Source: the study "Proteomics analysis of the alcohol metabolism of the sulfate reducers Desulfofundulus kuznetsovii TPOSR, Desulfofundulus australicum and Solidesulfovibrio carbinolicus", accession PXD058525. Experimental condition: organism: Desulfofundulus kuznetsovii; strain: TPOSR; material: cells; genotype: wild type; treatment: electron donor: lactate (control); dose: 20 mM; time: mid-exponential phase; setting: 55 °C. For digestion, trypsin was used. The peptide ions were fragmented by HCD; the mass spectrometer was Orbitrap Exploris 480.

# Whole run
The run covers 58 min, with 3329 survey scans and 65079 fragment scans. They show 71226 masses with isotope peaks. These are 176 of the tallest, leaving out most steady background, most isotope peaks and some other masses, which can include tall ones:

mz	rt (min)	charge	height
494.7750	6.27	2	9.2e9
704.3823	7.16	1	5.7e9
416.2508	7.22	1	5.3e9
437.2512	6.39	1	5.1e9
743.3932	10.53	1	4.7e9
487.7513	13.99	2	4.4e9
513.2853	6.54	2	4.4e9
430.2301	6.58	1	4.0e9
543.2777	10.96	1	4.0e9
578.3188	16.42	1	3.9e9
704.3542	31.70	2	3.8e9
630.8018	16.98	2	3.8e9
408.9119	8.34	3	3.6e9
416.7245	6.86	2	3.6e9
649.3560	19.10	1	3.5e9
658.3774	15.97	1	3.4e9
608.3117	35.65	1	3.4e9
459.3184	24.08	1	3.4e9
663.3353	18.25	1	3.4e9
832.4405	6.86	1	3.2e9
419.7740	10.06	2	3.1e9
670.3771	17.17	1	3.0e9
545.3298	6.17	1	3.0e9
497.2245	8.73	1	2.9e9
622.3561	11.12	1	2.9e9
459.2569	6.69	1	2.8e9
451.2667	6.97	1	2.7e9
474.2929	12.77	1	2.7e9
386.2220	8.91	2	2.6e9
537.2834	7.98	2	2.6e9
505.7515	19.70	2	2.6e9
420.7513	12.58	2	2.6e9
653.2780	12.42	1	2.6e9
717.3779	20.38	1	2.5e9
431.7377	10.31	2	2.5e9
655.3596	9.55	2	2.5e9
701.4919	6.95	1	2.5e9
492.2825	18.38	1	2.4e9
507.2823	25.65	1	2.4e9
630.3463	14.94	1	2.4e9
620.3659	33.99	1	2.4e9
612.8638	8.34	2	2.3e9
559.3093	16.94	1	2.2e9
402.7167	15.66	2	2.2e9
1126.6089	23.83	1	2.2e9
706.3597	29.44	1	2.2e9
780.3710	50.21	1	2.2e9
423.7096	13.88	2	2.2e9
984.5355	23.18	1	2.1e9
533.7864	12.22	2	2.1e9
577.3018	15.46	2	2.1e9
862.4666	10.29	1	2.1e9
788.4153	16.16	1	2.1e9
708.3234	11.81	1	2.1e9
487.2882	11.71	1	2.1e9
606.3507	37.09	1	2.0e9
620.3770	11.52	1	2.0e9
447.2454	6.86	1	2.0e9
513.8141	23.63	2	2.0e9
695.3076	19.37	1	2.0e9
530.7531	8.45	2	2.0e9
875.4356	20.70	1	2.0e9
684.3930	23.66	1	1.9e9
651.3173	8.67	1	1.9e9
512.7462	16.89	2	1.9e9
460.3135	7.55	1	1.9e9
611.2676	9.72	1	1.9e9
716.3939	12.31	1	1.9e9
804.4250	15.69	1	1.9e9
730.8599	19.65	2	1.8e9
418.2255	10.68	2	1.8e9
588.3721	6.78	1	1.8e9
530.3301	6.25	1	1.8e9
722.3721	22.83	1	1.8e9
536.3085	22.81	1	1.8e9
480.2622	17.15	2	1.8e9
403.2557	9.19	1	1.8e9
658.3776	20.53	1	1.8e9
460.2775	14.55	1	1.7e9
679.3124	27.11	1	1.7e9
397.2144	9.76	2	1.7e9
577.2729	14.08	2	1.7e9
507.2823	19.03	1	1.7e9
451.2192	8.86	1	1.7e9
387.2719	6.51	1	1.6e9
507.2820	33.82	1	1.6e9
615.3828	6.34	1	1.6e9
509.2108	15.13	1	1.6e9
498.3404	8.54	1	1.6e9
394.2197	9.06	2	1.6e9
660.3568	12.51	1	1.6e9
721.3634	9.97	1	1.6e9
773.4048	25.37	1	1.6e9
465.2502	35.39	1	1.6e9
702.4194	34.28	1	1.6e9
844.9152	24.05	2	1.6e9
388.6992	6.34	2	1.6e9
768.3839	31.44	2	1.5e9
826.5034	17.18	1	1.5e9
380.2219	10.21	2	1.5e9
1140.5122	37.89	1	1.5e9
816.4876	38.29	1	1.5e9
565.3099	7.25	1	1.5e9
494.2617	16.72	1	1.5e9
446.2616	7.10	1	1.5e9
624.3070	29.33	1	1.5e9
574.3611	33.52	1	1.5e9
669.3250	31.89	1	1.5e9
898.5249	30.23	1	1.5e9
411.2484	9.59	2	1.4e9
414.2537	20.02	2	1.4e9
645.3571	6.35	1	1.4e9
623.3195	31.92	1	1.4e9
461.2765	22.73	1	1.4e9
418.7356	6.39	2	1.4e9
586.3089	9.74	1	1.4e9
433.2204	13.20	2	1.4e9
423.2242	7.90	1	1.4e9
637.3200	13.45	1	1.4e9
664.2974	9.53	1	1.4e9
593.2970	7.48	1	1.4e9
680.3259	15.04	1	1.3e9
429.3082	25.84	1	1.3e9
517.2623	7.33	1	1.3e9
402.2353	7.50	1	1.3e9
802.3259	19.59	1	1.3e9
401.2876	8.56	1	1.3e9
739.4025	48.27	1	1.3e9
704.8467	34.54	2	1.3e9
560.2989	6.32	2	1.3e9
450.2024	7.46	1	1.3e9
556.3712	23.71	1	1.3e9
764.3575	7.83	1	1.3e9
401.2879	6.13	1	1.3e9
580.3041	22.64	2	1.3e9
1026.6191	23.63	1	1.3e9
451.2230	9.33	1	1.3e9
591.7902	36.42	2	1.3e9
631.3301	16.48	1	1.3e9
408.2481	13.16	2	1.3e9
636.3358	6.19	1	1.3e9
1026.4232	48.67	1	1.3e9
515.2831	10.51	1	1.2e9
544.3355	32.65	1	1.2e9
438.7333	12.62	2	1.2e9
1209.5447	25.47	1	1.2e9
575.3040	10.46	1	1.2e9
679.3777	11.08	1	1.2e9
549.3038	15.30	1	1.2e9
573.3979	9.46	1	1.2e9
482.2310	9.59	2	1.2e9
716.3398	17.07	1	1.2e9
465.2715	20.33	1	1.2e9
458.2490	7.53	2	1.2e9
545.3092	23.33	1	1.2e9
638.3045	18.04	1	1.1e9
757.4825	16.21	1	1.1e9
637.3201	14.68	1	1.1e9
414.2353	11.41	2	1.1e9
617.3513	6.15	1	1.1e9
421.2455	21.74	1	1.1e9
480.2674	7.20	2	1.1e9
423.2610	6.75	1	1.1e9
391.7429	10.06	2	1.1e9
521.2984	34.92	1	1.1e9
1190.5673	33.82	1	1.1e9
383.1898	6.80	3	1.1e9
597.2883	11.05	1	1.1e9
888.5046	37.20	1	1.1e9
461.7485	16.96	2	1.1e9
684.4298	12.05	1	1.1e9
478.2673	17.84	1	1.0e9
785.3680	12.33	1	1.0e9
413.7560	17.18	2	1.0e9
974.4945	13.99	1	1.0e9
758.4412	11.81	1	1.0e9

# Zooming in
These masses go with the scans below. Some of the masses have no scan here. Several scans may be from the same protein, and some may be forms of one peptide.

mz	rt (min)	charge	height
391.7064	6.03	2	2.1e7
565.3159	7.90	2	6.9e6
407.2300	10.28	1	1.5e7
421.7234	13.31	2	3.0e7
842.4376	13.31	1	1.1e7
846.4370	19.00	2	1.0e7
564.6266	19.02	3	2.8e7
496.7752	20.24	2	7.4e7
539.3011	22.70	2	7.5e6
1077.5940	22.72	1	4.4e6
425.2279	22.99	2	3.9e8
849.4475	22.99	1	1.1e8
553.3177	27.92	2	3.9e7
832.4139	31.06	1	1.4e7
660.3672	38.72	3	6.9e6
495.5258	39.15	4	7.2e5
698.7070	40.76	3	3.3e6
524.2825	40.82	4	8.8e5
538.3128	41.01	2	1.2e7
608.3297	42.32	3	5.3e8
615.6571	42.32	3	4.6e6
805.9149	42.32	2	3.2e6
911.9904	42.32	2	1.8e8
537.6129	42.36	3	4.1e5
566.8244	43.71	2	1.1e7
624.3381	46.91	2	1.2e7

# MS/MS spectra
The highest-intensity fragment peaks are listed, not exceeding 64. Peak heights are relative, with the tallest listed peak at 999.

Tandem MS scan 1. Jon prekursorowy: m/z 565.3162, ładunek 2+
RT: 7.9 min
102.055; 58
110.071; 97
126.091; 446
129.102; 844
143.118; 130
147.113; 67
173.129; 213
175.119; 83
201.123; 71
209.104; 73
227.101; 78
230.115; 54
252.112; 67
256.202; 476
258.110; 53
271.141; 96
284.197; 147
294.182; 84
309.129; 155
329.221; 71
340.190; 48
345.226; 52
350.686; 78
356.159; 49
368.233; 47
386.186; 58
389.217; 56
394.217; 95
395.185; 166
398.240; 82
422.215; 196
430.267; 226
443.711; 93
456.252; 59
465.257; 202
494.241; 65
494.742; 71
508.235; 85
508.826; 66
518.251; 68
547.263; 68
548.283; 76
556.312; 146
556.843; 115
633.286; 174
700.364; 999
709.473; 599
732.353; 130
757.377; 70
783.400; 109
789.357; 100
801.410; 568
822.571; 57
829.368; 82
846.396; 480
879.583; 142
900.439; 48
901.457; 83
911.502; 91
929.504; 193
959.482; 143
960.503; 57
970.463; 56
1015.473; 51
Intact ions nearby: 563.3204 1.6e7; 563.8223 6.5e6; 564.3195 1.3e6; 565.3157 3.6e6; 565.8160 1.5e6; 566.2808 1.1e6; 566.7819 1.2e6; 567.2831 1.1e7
Best match: SLKTPEEVAR (95%)
Protein: Small ribosomal subunit protein uS5 (rpsE, A0A1M6G9G6, Desulfofundulus thermosubterraneus)
Assignments: 700.364 y6, 801.410 y7, 430.267 b4, 173.129 a2, 465.257 y8++, 929.504 y8, 556.312 precursor-H2O++, 783.400 y7-H2O, 911.502 y8-H2O, 175.119 y1, 350.686 y6++, 201.123 b2, 329.221 b3, 456.252 y4-H2O, 102.055 immonium E, 345.226 y3

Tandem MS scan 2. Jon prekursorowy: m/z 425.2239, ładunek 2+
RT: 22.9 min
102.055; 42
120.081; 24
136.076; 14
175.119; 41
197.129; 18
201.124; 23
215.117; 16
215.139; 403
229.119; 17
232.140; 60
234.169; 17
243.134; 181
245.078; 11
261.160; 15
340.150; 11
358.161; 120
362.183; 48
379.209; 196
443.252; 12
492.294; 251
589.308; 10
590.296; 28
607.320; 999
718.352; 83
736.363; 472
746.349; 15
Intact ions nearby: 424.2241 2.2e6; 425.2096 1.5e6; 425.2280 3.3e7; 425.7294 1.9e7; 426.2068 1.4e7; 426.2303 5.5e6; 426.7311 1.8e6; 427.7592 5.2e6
Best match: LEDIFGR (90%)
Protein: Predicted RNA-binding protein (SAMN02745219_00572, A0A1M6C2Q7, Desulfofundulus thermosubterraneus)
Assignments: 607.320 y5, 736.363 y6, 215.139 a2, 492.294 y4, 379.209 y3, 243.134 b2, 358.161 b3, 718.352 y6-H2O, 232.140 y2, 362.183 y3-NH3, 102.055 immonium E, 175.119 y1, 590.296 y5-NH3, 120.081 immonium F, 201.124 internal-DI-CO, 229.119 internal-DI, 215.117 y2-NH3, 261.160 internal-IF, 340.150 b3-H2O, 245.078 internal-ED, 589.308 y5-H2O

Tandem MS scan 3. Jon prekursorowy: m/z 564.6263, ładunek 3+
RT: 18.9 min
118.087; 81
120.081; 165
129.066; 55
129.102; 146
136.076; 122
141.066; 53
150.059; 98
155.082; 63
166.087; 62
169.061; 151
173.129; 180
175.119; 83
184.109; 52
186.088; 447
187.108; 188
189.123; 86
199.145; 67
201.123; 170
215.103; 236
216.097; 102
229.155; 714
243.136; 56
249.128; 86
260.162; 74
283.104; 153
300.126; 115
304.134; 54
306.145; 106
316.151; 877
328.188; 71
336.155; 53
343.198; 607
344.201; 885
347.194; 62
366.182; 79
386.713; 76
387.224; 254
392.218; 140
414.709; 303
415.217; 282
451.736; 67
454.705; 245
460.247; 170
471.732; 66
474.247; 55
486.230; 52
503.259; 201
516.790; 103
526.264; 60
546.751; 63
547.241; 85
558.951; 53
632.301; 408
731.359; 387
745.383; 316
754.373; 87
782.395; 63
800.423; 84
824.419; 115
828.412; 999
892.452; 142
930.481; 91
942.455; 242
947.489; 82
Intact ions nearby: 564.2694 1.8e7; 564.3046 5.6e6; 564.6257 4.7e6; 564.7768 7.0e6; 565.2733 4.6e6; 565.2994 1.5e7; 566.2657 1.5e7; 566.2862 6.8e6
Best match: KDGKEELFLENVDR (90%)
Protein: Predicted RNA-binding protein (SAMN02745219_00572, A0A1M6C2Q7, Desulfofundulus thermosubterraneus)
Assignments: 632.301 y5, 745.383 y6, 503.259 y4, 120.081 immonium F, 892.452 y7, 800.423 b7, 175.119 y1, 947.489 b8, 782.395 y13++, 474.247 b8++, 558.951 precursor-NH3+++, 486.230 y4-NH3

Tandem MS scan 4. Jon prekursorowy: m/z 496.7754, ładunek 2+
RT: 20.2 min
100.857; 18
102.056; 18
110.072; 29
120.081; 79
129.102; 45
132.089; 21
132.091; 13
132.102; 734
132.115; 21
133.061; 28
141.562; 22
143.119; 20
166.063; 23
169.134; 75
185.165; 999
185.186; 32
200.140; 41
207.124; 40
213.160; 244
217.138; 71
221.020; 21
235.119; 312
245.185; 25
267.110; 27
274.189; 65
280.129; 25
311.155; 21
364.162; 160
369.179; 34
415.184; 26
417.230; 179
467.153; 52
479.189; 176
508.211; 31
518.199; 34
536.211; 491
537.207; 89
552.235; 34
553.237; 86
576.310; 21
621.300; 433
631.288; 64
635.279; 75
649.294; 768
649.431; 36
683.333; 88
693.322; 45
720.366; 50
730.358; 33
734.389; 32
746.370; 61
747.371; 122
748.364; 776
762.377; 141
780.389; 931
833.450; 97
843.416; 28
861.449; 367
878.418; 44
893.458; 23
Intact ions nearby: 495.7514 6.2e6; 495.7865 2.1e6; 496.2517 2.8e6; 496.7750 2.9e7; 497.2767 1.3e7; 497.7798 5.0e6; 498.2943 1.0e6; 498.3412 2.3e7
Best match: VIPHEDGLL (50%); else VIPHEDGIL (50%)
I/L variants: identical fragment masses.
Protein: Predicted RNA-binding protein (SAMN02745219_00572, A0A1M6C2Q7, Desulfofundulus thermosubterraneus)
Assignments for the leading candidate: 185.165 a2, 780.389 y7, 748.364 b7, 649.294 internal-PHEDGL, 132.102 y1, 536.211 internal-PHEDG, 861.449 b8, 235.119 internal-PH, 213.160 b2, 417.230 y4, 479.189 internal-PHED, 364.162 internal-PHE, 762.377 y7-H2O, 833.450 a8, 683.333 y6, 720.366 a7, 207.124 internal-PH-CO, 730.358 b7-H2O, 110.072 immonium H, 267.110 internal-HE, 415.184 internal-EDGL, 245.185 y2, 893.458 y8, 576.310 b5, 102.056 immonium E

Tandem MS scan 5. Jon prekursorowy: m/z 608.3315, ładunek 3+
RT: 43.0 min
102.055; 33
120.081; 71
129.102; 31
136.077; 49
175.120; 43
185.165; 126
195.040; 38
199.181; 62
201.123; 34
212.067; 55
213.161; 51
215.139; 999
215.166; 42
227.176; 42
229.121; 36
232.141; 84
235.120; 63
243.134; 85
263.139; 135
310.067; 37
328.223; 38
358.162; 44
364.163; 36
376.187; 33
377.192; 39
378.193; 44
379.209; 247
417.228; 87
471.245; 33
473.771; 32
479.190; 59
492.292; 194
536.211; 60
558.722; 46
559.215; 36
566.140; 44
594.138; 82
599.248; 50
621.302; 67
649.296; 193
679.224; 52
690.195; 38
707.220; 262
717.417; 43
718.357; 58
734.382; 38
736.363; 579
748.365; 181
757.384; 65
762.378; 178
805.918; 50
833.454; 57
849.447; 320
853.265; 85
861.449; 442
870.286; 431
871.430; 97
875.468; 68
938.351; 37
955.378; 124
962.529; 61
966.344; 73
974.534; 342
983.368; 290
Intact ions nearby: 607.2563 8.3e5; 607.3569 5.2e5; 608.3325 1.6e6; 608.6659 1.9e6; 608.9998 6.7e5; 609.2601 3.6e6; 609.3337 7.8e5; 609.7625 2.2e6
Compared with scan 2, this peptide measures about 973.54 Da heavier. Shared peaks include that scan's y1, y2, y3, y4 and y6.
Best match: VIPHEDGILLEDIFGR (70%); else VIPHEDGLLLEDIFGR (25%)
I/L variants: identical fragment masses.
Protein: Predicted RNA-binding protein (SAMN02745219_00572, A0A1M6C2Q7, Desulfofundulus thermosubterraneus)
Assignments for the leading candidate: 736.363 y6, 861.449 b8, 974.534 b9, 849.447 y7, 379.209 y3, 492.292 y4, 649.296 internal-PHEDGI, 748.365 b7, 185.165 a2, 232.141 y2, 120.081 immonium F, 757.384 y13++, 962.529 y8, 536.211 internal-PHEDG, 479.190 internal-PHED, 718.357 y6-H2O, 833.454 a8, 213.161 b2, 805.918 y14++, 358.162 internal-LED, 175.120 y1, 364.163 internal-PHE, 376.187 internal-DIF, 471.245 internal-LLED, 102.055 immonium E

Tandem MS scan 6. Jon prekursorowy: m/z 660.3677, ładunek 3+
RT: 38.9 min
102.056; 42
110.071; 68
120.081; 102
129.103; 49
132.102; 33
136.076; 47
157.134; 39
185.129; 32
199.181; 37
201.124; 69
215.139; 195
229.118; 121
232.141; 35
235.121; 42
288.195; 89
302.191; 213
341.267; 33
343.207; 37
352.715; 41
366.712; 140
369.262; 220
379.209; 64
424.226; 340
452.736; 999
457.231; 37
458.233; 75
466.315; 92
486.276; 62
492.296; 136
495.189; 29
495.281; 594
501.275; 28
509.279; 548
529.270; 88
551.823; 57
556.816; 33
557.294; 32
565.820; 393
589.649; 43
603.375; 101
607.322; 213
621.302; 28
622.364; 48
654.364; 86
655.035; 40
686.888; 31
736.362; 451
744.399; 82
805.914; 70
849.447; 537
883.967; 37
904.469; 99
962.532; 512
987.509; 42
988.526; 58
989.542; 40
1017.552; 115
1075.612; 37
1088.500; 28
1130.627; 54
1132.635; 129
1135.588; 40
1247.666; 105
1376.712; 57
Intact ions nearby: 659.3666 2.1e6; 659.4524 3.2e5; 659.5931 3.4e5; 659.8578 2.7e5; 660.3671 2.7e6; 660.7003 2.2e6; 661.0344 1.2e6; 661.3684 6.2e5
Best match: RVIPHEDGILLEDIFGR (45%); else RVIPHEDGLLLEDIFGR (45%)
I/L variants: identical fragment masses.
Protein: Predicted RNA-binding protein (SAMN02745219_00572, A0A1M6C2Q7, Desulfofundulus thermosubterraneus)
Assignments for the leading candidate: 452.736 b8++, 509.279 b9++, 849.447 y7, 962.532 y8, 736.362 y6, 565.820 b10++, 424.226 b7++, 369.262 b3, 302.191 b5++, 607.322 y5, 366.712 b6++, 492.296 y4, 1132.635 y10, 229.118 internal-DI, 1017.552 b9, 1247.666 y11, 120.081 b2-NH3++, 603.375 b5, 904.469 b8, 466.315 b4, 654.364 precursor-H2O+++, 744.399 b13++, 805.914 y14++, 201.124 internal-DI-CO, 110.071 immonium H, 379.209 y3, 1376.712 y12, 1130.627 b10, 622.364 b11++, 235.121 internal-PH, 102.056 immonium E, 1075.612 y9, 232.141 y2, 556.816 b10-H2O++, 341.267 a3, 686.888 b12++

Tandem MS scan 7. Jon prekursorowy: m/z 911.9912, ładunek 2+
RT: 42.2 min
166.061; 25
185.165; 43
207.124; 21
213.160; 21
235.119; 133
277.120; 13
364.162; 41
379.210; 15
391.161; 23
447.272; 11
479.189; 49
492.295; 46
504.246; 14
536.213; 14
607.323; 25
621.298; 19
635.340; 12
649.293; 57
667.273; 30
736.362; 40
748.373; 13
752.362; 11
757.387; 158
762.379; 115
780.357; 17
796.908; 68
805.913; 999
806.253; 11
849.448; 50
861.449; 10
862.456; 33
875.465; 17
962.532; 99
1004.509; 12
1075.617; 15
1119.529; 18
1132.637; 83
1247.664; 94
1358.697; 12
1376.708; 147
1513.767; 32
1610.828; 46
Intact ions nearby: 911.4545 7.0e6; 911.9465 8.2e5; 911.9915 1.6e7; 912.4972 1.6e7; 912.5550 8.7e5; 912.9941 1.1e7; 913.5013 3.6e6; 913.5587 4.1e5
Against scan 2, this peptide measures about 973.53 Da heavier. Recurring here: scan 2's y3, y4, y5 and y6.
Best match: VIPHEDGILLEDIFGR (70%); else VIPHEDGLLLEDIFGR (25%)
I/L variants: identical fragment masses.
Protein: Predicted RNA-binding protein (SAMN02745219_00572, A0A1M6C2Q7, Desulfofundulus thermosubterraneus)
Assignments for the leading candidate: 805.913 y14++, 757.387 y13++, 1376.708 y12, 235.119 internal-PH, 962.532 y8, 1247.664 y11, 1132.637 y10, 796.908 y14-H2O++, 649.293 internal-PHEDGI, 849.448 y7, 479.189 internal-PHED, 1610.828 y14, 492.295 y4, 185.165 a2, 364.162 internal-PHE, 736.362 y6, 862.456 y15++, 1513.767 y13, 607.323 y5, 207.124 internal-PH-CO, 213.160 b2, 1075.617 y9, 379.210 y3, 536.213 internal-PHEDG, 1358.697 y12-H2O, 447.272 b4, 861.449 b8

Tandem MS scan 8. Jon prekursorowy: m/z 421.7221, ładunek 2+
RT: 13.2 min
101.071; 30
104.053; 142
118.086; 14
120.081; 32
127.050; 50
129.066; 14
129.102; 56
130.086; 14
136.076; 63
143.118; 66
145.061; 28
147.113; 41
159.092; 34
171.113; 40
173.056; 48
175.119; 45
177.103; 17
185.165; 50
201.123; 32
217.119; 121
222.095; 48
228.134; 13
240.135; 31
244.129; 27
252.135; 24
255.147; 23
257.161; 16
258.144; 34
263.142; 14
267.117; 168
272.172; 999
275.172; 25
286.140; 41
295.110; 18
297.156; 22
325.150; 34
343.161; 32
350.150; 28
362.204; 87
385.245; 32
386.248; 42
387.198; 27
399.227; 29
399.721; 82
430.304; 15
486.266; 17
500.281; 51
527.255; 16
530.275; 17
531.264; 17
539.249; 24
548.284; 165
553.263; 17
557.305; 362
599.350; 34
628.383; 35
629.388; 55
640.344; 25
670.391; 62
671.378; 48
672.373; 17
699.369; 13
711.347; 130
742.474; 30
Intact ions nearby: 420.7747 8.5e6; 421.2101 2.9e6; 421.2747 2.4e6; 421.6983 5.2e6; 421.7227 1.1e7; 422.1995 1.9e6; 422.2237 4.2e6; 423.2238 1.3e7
Best match: GDLGLDPR (99%)
Protein: Branched-chain-amino-acid aminotransferase (ilvE, A0A1M6E5K7, Desulfofundulus thermosubterraneus)
Assignments: 272.172 y2, 557.305 y5, 143.118 internal-LG-CO, 670.391 y6, 500.281 y4, 173.056 b2, 175.119 y1, 286.140 b3, 171.113 internal-LG, 325.150 b4-H2O, 258.144 a3, 343.161 b4, 399.227 internal-DLGL, 145.061 a2, 387.198 y3, 255.147 y2-NH3, 553.263 b6-H2O

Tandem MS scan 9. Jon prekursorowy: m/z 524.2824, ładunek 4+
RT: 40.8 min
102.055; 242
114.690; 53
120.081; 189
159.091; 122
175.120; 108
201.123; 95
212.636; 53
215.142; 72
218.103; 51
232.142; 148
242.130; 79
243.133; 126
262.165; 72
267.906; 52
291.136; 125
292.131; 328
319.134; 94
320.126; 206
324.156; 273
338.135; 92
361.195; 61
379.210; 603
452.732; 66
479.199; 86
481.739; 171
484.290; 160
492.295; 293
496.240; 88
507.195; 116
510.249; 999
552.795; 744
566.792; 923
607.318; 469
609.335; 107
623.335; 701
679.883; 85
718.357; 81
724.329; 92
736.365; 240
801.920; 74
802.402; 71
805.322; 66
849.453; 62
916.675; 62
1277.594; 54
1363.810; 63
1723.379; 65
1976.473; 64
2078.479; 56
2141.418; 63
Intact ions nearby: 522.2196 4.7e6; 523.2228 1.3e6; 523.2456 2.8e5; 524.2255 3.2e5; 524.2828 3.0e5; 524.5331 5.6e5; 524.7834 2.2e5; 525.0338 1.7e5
Best match: DRVIPHEDGILLEDIFGR (50%); else DRVIPHEDGLLLEDIFGR (50%)
I/L variants: identical fragment masses.
Protein: Predicted RNA-binding protein (SAMN02745219_00572, A0A1M6C2Q7, Desulfofundulus thermosubterraneus)
Assignments for the leading candidate: 510.249 b9++, 566.792 b10++, 623.335 b11++, 379.210 y3, 607.318 y5, 492.295 y4, 102.055 immonium E, 736.365 y6, 120.081 immonium F, 481.739 b8++, 484.290 b4, 232.142 y2, 243.133 internal-LE, 175.120 y1, 679.883 b12++, 718.357 y6-H2O, 801.920 b14++, 215.142 internal-LE-CO, 849.453 y7

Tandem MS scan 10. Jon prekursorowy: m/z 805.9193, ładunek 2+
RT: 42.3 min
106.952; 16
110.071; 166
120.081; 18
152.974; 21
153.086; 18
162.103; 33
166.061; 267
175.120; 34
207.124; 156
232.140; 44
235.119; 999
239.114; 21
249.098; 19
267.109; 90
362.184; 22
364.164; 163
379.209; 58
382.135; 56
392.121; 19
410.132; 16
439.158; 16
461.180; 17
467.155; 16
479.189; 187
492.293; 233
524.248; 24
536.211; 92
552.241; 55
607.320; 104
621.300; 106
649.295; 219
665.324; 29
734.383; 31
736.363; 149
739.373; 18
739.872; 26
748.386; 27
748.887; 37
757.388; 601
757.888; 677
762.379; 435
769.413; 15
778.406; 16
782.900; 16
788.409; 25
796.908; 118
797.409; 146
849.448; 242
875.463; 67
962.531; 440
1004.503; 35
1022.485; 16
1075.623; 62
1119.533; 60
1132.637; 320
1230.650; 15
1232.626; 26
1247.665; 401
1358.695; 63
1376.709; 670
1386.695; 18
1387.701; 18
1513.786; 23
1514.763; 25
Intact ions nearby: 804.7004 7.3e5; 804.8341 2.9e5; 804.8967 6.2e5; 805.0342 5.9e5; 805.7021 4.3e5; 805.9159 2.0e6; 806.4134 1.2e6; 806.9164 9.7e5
Best match: PHEDGLLLEDIFGR (45%); else PHEDGILLEDIFGR (45%)
I/L variants: identical fragment masses.
Protein: Predicted RNA-binding protein (SAMN02745219_00572, A0A1M6C2Q7, Desulfofundulus thermosubterraneus)
Assignments for the leading candidate: 235.119 b2, 757.888 y13++ 13C, 1376.709 y12, 757.388 y13++, 962.531 y8, 762.379 b7, 1247.665 y11, 1132.637 y10, 849.448 y7, 492.293 y4, 649.295 b6, 479.189 b4, 110.071 immonium H, 364.164 b3, 207.124 a2, 736.363 y6, 797.409 precursor-H2O++ 13C, 796.908 precursor-H2O++, 621.300 a6, 607.320 y5, 536.211 b5, 267.109 internal-HE, 875.463 b8, 1358.695 y12-H2O, 1075.623 y9, 1119.533 b10, 379.209 y3, 382.135 internal-HED, 232.140 y2, 748.887 y13-H2O++ 13C, 1004.503 b9, 175.120 y1, 734.383 a7, 748.386 y13-H2O++, 1232.626 b11, 362.184 y3-NH3, 239.114 internal-HE-CO, 249.098 internal-HE-H2O, 120.081 immonium F, 461.180 b4-H2O, 439.158 internal-HEDG

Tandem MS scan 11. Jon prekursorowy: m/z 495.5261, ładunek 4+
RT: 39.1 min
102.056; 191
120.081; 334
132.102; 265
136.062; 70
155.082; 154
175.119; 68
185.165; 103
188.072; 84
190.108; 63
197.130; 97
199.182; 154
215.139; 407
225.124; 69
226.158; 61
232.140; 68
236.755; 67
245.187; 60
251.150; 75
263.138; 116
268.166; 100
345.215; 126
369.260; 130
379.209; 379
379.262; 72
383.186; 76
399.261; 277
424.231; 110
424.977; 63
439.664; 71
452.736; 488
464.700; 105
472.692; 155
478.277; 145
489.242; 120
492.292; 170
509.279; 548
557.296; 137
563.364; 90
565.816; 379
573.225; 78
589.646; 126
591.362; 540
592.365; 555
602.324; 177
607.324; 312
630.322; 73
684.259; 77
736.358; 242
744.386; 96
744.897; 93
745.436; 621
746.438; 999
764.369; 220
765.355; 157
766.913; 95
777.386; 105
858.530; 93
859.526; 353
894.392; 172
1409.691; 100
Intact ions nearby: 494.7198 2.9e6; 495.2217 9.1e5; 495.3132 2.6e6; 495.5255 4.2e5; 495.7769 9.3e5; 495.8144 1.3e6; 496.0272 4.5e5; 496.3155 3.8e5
Best match: RVIPHEDGILLEDIFGR (50%); else RVIPHEDGLLLEDIFGR (50%)
I/L variants: identical fragment masses.
Protein: Predicted RNA-binding protein (SAMN02745219_00572, A0A1M6C2Q7, Desulfofundulus thermosubterraneus)
Assignments for the leading candidate: 509.279 b9++, 452.736 b8++, 379.209 y3, 565.816 b10++, 120.081 immonium F, 607.324 y5, 736.358 y6, 102.056 immonium E, 602.324 b16+++, 492.292 y4, 369.260 b3, 175.119 y1, 232.140 y2, 190.108 y3++

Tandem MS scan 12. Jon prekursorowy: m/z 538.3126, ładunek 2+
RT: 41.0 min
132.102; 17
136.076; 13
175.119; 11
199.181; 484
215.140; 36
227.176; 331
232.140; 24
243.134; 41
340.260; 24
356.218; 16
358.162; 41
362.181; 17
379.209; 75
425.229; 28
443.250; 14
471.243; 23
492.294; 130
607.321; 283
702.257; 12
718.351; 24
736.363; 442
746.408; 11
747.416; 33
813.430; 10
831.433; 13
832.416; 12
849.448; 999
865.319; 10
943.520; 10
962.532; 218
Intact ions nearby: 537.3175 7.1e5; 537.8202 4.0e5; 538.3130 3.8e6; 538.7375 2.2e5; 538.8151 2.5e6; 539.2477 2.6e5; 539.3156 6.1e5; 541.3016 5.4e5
Best match: LLLEDIFGR (50%); else ILLEDIFGR (50%)
I/L variants: identical fragment masses.
Protein: Predicted RNA-binding protein (SAMN02745219_00572, A0A1M6C2Q7, Desulfofundulus thermosubterraneus)
Assignments for the leading candidate: 849.448 y7, 199.181 a2, 736.363 y6, 227.176 b2, 607.321 y5, 962.532 y8, 492.294 y4, 379.209 y3, 243.134 internal-LE, 358.162 internal-LED, 215.140 internal-LE-CO, 425.229 y7++, 232.140 y2, 718.351 y6-H2O, 340.260 b3, 471.243 internal-LLED, 362.181 y3-NH3, 356.218 internal-LLE, 831.433 y7-H2O, 832.416 y7-NH3, 175.119 y1

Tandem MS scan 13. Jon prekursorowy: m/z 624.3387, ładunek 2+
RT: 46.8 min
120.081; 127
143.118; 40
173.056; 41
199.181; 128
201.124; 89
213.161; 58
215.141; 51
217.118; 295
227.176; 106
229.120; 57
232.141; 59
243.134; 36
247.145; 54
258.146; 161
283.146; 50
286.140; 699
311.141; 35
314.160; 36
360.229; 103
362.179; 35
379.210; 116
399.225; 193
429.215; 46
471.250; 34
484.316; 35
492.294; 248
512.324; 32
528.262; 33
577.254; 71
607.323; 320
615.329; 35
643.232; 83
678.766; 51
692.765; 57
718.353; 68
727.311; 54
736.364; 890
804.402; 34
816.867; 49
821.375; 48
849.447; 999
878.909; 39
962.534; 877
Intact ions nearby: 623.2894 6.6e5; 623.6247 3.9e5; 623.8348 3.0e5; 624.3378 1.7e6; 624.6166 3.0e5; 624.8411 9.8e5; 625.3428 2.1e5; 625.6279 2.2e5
Best match: DGLLLEDIFGR (50%); else DGILLEDIFGR (50%)
I/L variants: identical fragment masses.
Protein: Predicted RNA-binding protein (SAMN02745219_00572, A0A1M6C2Q7, Desulfofundulus thermosubterraneus)
Assignments for the leading candidate: 849.447 y7, 736.364 y6, 962.534 y8, 286.140 b3, 607.323 y5, 492.294 y4, 399.225 b4, 258.146 a3, 199.181 internal-LL-CO, 120.081 immonium F, 379.210 y3, 227.176 internal-LL, 201.124 internal-DI-CO, 718.353 y6-H2O, 232.141 y2, 229.120 internal-DI, 215.141 internal-LE-CO, 173.056 b2, 243.134 internal-LE, 362.179 y3-NH3, 615.329 precursor-H2O++

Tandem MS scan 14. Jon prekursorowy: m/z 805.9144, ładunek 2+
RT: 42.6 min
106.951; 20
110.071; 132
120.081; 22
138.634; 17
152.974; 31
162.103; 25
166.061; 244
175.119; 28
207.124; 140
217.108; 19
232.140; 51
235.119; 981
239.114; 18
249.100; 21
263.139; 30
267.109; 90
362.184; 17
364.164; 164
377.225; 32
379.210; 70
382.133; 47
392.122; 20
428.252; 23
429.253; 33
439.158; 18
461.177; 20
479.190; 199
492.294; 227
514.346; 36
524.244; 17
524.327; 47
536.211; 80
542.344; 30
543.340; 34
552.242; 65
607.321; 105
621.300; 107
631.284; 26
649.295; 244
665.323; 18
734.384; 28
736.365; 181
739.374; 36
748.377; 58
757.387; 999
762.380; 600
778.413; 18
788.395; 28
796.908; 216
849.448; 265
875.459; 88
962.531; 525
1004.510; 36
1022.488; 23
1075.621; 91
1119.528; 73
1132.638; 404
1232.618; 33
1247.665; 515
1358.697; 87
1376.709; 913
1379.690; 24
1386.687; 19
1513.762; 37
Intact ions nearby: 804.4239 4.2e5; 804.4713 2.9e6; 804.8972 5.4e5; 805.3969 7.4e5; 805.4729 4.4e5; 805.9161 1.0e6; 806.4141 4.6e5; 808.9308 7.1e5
Best match: PHEDGLLLEDIFGR (50%); else PHEDGILLEDIFGR (50%)
I/L variants: identical fragment masses.
Protein: Predicted RNA-binding protein (SAMN02745219_00572, A0A1M6C2Q7, Desulfofundulus thermosubterraneus)
Assignments for the leading candidate: 757.387 y13++, 235.119 b2, 1376.709 y12, 762.380 b7, 962.531 y8, 1247.665 y11, 1132.638 y10, 849.448 y7, 649.295 b6, 492.294 y4, 796.908 precursor-H2O++, 479.190 b4, 736.365 y6, 364.164 b3, 207.124 a2, 110.071 immonium H, 621.300 a6, 607.321 y5, 1075.621 y9, 267.109 internal-HE, 875.459 b8, 1358.697 y12-H2O, 536.211 b5, 1119.528 b10, 379.210 y3, 748.377 y13-H2O++, 232.140 y2, 382.133 internal-HED, 1513.762 y13, 1004.510 b9, 1232.618 b11, 175.119 y1, 734.384 a7, 631.284 b6-H2O, 1379.690 b12, 120.081 immonium F, 249.100 internal-HE-H2O, 461.177 b4-H2O, 217.108 b2-H2O, 239.114 internal-HE-CO, 439.158 internal-HEDG, 362.184 y3-NH3

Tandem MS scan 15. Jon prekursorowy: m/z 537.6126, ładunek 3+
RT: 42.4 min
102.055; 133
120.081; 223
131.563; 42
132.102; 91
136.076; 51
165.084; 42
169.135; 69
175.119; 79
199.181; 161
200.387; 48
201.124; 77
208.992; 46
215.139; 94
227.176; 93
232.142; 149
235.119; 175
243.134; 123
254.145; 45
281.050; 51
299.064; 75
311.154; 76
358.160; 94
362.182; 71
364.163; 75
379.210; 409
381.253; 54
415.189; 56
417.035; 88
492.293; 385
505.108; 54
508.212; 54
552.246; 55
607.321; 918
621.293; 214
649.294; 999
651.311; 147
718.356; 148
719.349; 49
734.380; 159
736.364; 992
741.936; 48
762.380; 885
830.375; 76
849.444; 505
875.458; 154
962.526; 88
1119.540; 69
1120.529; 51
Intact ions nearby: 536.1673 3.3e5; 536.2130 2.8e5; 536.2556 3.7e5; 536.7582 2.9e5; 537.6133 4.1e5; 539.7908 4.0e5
Best match: PHEDGLLLEDIFGR (50%); else PHEDGILLEDIFGR (50%)
I/L variants: identical fragment masses.
Protein: Predicted RNA-binding protein (SAMN02745219_00572, A0A1M6C2Q7, Desulfofundulus thermosubterraneus)
Assignments for the leading candidate: 649.294 b6, 736.364 y6, 607.321 y5, 762.380 b7, 849.444 y7, 379.210 y3, 492.293 y4, 120.081 immonium F, 235.119 b2, 199.181 internal-LL-CO, 734.380 a7, 875.458 b8, 232.142 y2, 718.356 y6-H2O, 102.055 immonium E, 243.134 internal-LE, 215.139 internal-LE-CO, 358.160 internal-LED, 227.176 internal-LL, 962.526 y8, 175.119 y1, 364.163 b3, 362.182 y3-NH3, 1119.540 b10

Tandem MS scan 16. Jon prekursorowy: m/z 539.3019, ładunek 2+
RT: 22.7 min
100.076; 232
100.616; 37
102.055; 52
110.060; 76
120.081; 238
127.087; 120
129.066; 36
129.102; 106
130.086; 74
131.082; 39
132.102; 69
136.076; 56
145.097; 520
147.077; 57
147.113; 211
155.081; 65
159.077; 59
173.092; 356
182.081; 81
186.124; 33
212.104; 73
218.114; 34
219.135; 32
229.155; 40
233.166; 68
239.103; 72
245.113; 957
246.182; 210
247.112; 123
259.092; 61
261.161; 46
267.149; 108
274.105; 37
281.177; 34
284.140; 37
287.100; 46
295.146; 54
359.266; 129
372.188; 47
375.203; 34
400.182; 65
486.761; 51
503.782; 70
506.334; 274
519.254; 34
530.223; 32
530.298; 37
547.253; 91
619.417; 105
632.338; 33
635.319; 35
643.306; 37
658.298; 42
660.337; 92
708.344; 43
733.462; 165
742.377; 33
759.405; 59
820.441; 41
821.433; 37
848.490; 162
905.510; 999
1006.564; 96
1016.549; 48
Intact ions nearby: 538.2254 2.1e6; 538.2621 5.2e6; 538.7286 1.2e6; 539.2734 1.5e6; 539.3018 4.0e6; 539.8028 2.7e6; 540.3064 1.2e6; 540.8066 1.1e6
Best match: ATGDNIFIVK (99%)
Protein: Branched-chain-amino-acid aminotransferase (ilvE, A0A1M6E5K7, Desulfofundulus thermosubterraneus)
Assignments: 905.510 y8, 145.097 a2, 173.092 b2, 506.334 y4, 120.081 immonium F, 147.113 y1, 246.182 y2, 733.462 y6, 848.490 y7, 359.266 y3, 129.102 y1-H2O, 619.417 y5, 1006.564 y9, 130.086 y1-NH3, 212.104 b3-H2O, 503.782 y9++, 233.166 internal-IF-CO, 155.081 b2-H2O, 400.182 internal-GDNI, 159.077 internal-TG, 261.161 internal-IF, 287.100 internal-GDN, 229.155 y2-NH3, 131.082 internal-TG-CO, 530.298 precursor-H2O++, 274.105 internal-TGD, 375.203 internal-NIF

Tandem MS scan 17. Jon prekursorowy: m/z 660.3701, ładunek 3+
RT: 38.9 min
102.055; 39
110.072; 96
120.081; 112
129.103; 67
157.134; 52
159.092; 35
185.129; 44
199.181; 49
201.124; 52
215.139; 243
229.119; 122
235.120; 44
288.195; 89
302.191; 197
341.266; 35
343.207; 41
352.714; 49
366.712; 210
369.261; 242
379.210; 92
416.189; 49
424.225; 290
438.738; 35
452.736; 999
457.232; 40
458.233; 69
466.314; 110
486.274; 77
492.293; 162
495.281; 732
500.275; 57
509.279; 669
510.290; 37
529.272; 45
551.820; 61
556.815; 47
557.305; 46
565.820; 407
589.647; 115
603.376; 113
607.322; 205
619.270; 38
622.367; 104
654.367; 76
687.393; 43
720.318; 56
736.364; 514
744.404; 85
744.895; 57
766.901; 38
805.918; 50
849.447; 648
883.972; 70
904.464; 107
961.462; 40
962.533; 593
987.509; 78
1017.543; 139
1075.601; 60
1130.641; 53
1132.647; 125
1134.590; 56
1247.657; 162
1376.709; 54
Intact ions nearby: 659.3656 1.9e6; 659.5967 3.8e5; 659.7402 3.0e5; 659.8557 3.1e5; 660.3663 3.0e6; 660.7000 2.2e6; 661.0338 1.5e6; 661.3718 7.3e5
Best match: RVIPHEDGILLEDIFGR (45%); else RVIPHEDGLLLEDIFGR (45%)
I/L variants: identical fragment masses.
Protein: Predicted RNA-binding protein (SAMN02745219_00572, A0A1M6C2Q7, Desulfofundulus thermosubterraneus)
Assignments for the leading candidate: 452.736 b8++, 509.279 b9++, 849.447 y7, 962.533 y8, 736.364 y6, 565.820 b10++, 424.225 b7++, 369.261 b3, 366.712 b6++, 607.322 y5, 302.191 b5++, 1247.657 y11, 492.293 y4, 1017.543 b9, 1132.647 y10, 229.119 internal-DI, 603.376 b5, 120.081 b2-NH3++, 466.314 b4, 904.464 b8, 622.367 b11++, 110.072 immonium H, 379.210 y3, 744.404 b13++, 654.367 precursor-H2O+++, 500.275 b9-H2O++, 1376.709 y12, 1130.641 b10, 201.124 internal-DI-CO, 805.918 y14++, 556.815 b10-H2O++, 557.305 b10-NH3++, 235.120 internal-PH, 102.055 immonium E, 341.266 a3

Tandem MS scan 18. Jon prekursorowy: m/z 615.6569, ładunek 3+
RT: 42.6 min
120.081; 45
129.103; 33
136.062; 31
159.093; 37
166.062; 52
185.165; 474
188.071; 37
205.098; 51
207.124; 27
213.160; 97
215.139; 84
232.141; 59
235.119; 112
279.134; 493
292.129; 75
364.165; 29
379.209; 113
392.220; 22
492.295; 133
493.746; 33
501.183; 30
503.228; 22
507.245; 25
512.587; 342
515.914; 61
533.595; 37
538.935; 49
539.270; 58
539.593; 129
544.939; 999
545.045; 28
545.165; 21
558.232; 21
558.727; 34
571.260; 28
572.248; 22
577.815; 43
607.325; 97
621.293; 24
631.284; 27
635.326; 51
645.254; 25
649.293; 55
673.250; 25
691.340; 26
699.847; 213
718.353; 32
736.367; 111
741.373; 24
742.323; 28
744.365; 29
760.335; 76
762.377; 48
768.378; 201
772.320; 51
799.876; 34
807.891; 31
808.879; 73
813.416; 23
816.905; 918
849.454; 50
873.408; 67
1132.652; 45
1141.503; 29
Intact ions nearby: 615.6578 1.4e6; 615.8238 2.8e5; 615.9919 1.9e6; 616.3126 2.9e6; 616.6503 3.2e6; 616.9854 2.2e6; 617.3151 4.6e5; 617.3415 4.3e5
Best match: VIPHEDGLLLEDIFGR + a sodium ion in place of a proton (+21.982 Da) (site open) (45%); else VIPHEDGILLEDIFGR and a sodium ion in place of a proton (+21.982 Da), position not fixed by the fragments (45%)
I/L variants: identical fragment masses.
Protein: Predicted RNA-binding protein (SAMN02745219_00572, A0A1M6C2Q7, Desulfofundulus thermosubterraneus)
Assignments for the leading candidate: 544.939 y14+++, 816.905 y14++, 185.165 a2, 512.587 y13+++, 699.847 y12++, 768.378 y13++, 492.295 y4, 379.209 y3, 235.119 internal-PH, 736.367 y6, 213.160 b2, 607.325 y5, 232.141 y2, 635.326 y11++, 205.098 internal-FG, 849.454 y7, 1132.652 y10, 120.081 immonium F, 718.353 y6-H2O, 807.891 y14-H2O++, 364.165 internal-PHE, 207.124 internal-PH-CO, 691.340 y12-NH3++

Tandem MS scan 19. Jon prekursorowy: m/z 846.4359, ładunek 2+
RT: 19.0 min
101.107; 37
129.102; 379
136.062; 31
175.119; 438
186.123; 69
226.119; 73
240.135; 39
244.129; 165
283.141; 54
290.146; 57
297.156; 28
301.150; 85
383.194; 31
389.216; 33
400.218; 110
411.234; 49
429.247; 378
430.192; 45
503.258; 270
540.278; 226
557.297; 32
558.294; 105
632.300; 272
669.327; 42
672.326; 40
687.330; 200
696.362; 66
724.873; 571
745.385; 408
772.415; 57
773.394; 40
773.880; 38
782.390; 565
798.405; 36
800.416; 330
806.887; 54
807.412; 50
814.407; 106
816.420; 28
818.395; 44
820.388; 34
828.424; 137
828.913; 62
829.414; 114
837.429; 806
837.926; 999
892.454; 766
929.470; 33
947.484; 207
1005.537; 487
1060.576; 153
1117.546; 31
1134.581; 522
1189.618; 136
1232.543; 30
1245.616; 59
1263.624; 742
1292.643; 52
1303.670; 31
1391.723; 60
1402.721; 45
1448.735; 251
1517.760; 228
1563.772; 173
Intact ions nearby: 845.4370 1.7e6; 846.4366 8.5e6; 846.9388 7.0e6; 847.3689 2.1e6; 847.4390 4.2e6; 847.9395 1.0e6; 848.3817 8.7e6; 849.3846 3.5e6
Same neutral mass as scan 3, at another charge and at about the same time. The peaks in common include that scan's b7, b8, y1, y4, y5, y6, y7 and y13++.
Best match: KDGKEELFLENVDR (99%)
Protein: Predicted RNA-binding protein (SAMN02745219_00572, A0A1M6C2Q7, Desulfofundulus thermosubterraneus)
Assignments: 837.926 precursor-NH3++, 837.429 precursor-H2O++, 892.454 y7, 1263.624 y10, 724.873 y12++, 782.390 y13++, 1134.581 y9, 1005.537 y8, 175.119 y1, 745.385 y6, 429.247 b4, 800.416 b7, 632.300 y5, 503.258 y4, 1448.735 y12, 1517.760 b13, 540.278 b5-H2O, 947.484 b8, 687.330 b6, 1563.772 y13, 244.129 b2, 1060.576 b9, 1189.618 b10, 558.294 b5, 301.150 b3, 226.119 b2-H2O, 186.123 internal-GK, 696.362 y11++, 1391.723 y11, 1245.616 y10-H2O, 290.146 y2, 283.141 b3-H2O, 411.234 b4-H2O, 1402.721 b12, 430.192 internal-DGKE, 669.327 b6-H2O, 773.880 y13-NH3++, 101.107 a1, 929.470 b8-H2O, 389.216 y3, 1117.546 y9-NH3

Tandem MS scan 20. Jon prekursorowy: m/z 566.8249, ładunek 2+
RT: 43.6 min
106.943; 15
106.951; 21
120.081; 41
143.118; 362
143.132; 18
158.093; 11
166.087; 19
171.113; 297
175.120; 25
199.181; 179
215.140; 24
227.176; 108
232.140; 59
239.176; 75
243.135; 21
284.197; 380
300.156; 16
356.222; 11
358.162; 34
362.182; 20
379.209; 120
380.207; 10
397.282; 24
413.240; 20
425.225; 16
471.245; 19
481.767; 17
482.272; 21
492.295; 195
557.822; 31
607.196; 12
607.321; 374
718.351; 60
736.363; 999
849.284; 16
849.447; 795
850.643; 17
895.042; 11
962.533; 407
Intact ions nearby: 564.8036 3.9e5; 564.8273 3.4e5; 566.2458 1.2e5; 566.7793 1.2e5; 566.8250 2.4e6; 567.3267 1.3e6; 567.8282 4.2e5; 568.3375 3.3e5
Best match: GLLLEDIFGR (50%); else GILLEDIFGR (50%)
I/L variants: identical fragment masses.
Protein: Predicted RNA-binding protein (SAMN02745219_00572, A0A1M6C2Q7, Desulfofundulus thermosubterraneus)
Assignments for the leading candidate: 736.363 y6, 849.447 y7, 962.533 y8, 284.197 b3, 607.321 y5, 143.118 a2, 171.113 b2, 492.295 y4, 199.181 internal-LL-CO, 379.209 y3, 227.176 internal-LL, 718.351 y6-H2O, 232.140 y2, 120.081 immonium F, 358.162 internal-LED, 557.822 precursor-H2O++, 175.120 y1, 397.282 b4, 215.140 internal-LE-CO, 243.135 internal-LE, 362.182 y3-NH3, 471.245 internal-LLED, 481.767 y8++, 425.225 y7++, 158.093 y1-NH3

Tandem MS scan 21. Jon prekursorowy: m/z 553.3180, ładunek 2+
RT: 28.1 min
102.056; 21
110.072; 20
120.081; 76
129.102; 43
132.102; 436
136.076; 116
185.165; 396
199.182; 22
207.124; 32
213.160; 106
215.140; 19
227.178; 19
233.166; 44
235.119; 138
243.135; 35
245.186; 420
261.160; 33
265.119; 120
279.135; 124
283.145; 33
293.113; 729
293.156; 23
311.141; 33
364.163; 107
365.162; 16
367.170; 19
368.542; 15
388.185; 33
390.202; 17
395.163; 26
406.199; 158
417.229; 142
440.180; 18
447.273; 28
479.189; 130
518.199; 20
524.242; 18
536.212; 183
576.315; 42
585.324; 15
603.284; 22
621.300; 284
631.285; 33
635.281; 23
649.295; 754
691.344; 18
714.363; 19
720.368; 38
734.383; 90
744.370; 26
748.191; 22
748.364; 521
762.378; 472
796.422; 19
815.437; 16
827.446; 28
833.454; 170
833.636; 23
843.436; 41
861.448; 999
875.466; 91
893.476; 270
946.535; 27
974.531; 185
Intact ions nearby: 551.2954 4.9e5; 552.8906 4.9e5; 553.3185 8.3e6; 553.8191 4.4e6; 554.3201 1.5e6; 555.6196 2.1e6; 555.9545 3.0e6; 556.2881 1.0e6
Best match: VIPHEDGLLL (50%); else VIPHEDGILL (50%)
I/L variants: identical fragment masses.
Protein: Predicted RNA-binding protein (SAMN02745219_00572, A0A1M6C2Q7, Desulfofundulus thermosubterraneus)
Assignments for the leading candidate: 861.448 b8, 649.295 internal-PHEDGL, 748.364 b7, 132.102 y1, 245.186 y2, 185.165 a2, 893.476 y8, 974.531 b9, 536.212 internal-PHEDG, 833.454 a8, 235.119 internal-PH, 479.189 internal-PHED, 364.163 internal-PHE, 213.160 b2, 875.466 y8-H2O, 576.315 b5, 843.436 b8-H2O, 720.368 a7, 207.124 internal-PH-CO, 447.273 b4, 946.535 a9, 102.056 immonium E, 110.072 immonium H, 796.422 y7, 227.178 y2-H2O, 691.344 b6

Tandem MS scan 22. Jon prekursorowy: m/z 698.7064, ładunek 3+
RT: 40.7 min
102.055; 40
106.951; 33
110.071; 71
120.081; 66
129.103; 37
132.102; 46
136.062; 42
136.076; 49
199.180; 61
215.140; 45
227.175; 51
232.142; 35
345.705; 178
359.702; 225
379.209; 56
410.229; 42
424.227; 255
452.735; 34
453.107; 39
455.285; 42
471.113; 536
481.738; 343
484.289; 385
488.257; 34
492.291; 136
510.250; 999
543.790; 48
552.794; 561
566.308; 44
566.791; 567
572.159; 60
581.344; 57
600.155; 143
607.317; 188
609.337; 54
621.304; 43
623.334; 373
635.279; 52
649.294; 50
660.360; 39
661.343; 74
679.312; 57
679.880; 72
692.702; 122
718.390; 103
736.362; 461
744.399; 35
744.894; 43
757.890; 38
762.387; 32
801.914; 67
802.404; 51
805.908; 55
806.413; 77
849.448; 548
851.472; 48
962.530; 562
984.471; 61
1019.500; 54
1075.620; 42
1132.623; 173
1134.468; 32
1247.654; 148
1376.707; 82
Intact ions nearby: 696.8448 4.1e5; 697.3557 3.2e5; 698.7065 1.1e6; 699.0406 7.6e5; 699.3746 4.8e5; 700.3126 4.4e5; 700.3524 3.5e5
Best match: DRVIPHEDGILLEDIFGR (50%); else DRVIPHEDGLLLEDIFGR (50%)
I/L variants: identical fragment masses.
Protein: Predicted RNA-binding protein (SAMN02745219_00572, A0A1M6C2Q7, Desulfofundulus thermosubterraneus)
Assignments for the leading candidate: 510.250 b9++, 566.791 b10++, 962.530 y8, 849.448 y7, 736.362 y6, 484.289 b4, 623.334 b11++, 481.738 b8++, 424.227 b7++, 359.702 b6++, 607.317 y5, 1132.623 y10, 1247.654 y11, 492.291 y4, 692.702 precursor-H2O+++, 718.390 b6, 1376.707 y12, 806.413 y14++ 13C, 679.880 b12++, 110.071 immonium H, 801.914 b14++, 120.081 immonium F, 199.180 internal-IL-CO, 581.344 b5, 379.209 y3, 805.908 y14++, 1019.500 b9, 227.175 internal-IL, 649.294 internal-PHEDGI, 744.894 b13++ 13C, 1075.620 y9, 102.055 immonium E, 660.360 y17+++, 744.399 b13++, 232.142 y2

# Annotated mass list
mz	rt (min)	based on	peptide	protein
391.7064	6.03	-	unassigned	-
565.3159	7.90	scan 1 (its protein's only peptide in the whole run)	SLKTPEEVAR	rpsE (rests on one peptide)
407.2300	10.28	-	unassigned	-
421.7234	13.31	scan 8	GDLGLDPR	ilvE
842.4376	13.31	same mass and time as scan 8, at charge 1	GDLGLDPR	ilvE
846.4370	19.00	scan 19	KDGKEELFLENVDR	Predicted RNA-binding protein (A0A1M6C2Q7)
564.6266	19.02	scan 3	KDGKEELFLENVDR	Predicted RNA-binding protein (A0A1M6C2Q7)
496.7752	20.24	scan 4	VIPHEDGLL (I or L uncertain)	Predicted RNA-binding protein (A0A1M6C2Q7)
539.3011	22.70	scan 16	ATGDNIFIVK	ilvE
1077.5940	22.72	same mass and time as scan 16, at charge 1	ATGDNIFIVK	ilvE
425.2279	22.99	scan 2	LEDIFGR	Predicted RNA-binding protein (A0A1M6C2Q7)
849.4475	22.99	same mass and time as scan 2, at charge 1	LEDIFGR	Predicted RNA-binding protein (A0A1M6C2Q7)
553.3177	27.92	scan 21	VIPHEDGLLL (I or L uncertain)	Predicted RNA-binding protein (A0A1M6C2Q7)
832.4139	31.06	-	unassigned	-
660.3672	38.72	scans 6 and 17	RVIPHEDGILLEDIFGR (I or L uncertain)	Predicted RNA-binding protein (A0A1M6C2Q7)
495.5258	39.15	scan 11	RVIPHEDGILLEDIFGR (I or L uncertain)	Predicted RNA-binding protein (A0A1M6C2Q7)
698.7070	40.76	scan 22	DRVIPHEDGILLEDIFGR (I or L uncertain)	Predicted RNA-binding protein (A0A1M6C2Q7)
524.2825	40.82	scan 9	DRVIPHEDGILLEDIFGR (I or L uncertain)	Predicted RNA-binding protein (A0A1M6C2Q7)
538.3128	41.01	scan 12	LLLEDIFGR (I or L uncertain)	Predicted RNA-binding protein (A0A1M6C2Q7)
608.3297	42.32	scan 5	VIPHEDGILLEDIFGR (I or L uncertain)	Predicted RNA-binding protein (A0A1M6C2Q7)
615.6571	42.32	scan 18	VIPHEDGLLLEDIFGR, carrying a sodium ion in place of a proton (+21.982 Da) at an undetermined site (I or L uncertain)	Predicted RNA-binding protein (A0A1M6C2Q7)
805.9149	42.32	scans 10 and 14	PHEDGLLLEDIFGR (I or L uncertain)	Predicted RNA-binding protein (A0A1M6C2Q7)
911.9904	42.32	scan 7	VIPHEDGILLEDIFGR (I or L uncertain)	Predicted RNA-binding protein (A0A1M6C2Q7)
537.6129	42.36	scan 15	PHEDGLLLEDIFGR (I or L uncertain)	Predicted RNA-binding protein (A0A1M6C2Q7)
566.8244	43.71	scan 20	GLLLEDIFGR (I or L uncertain)	Predicted RNA-binding protein (A0A1M6C2Q7)
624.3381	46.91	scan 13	DGLLLEDIFGR (I or L uncertain)	Predicted RNA-binding protein (A0A1M6C2Q7)

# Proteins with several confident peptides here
- Scans 2, 3, 4, 5, 6, 7, 9, 10, 11, 12, 13, 14, 15, 17, 18, 19, 20, 21 and 22: 12 peptides of Predicted RNA-binding protein (SAMN02745219_00572, A0A1M6C2Q7, Desulfofundulus thermosubterraneus). These scans cover residues 10-39 of its 63 residues.
- Scans 8 and 16: 2 peptides of Branched-chain-amino-acid aminotransferase (ilvE, A0A1M6E5K7, Desulfofundulus thermosubterraneus). These scans cover residues 98-105 and 185-194 of its 302 residues.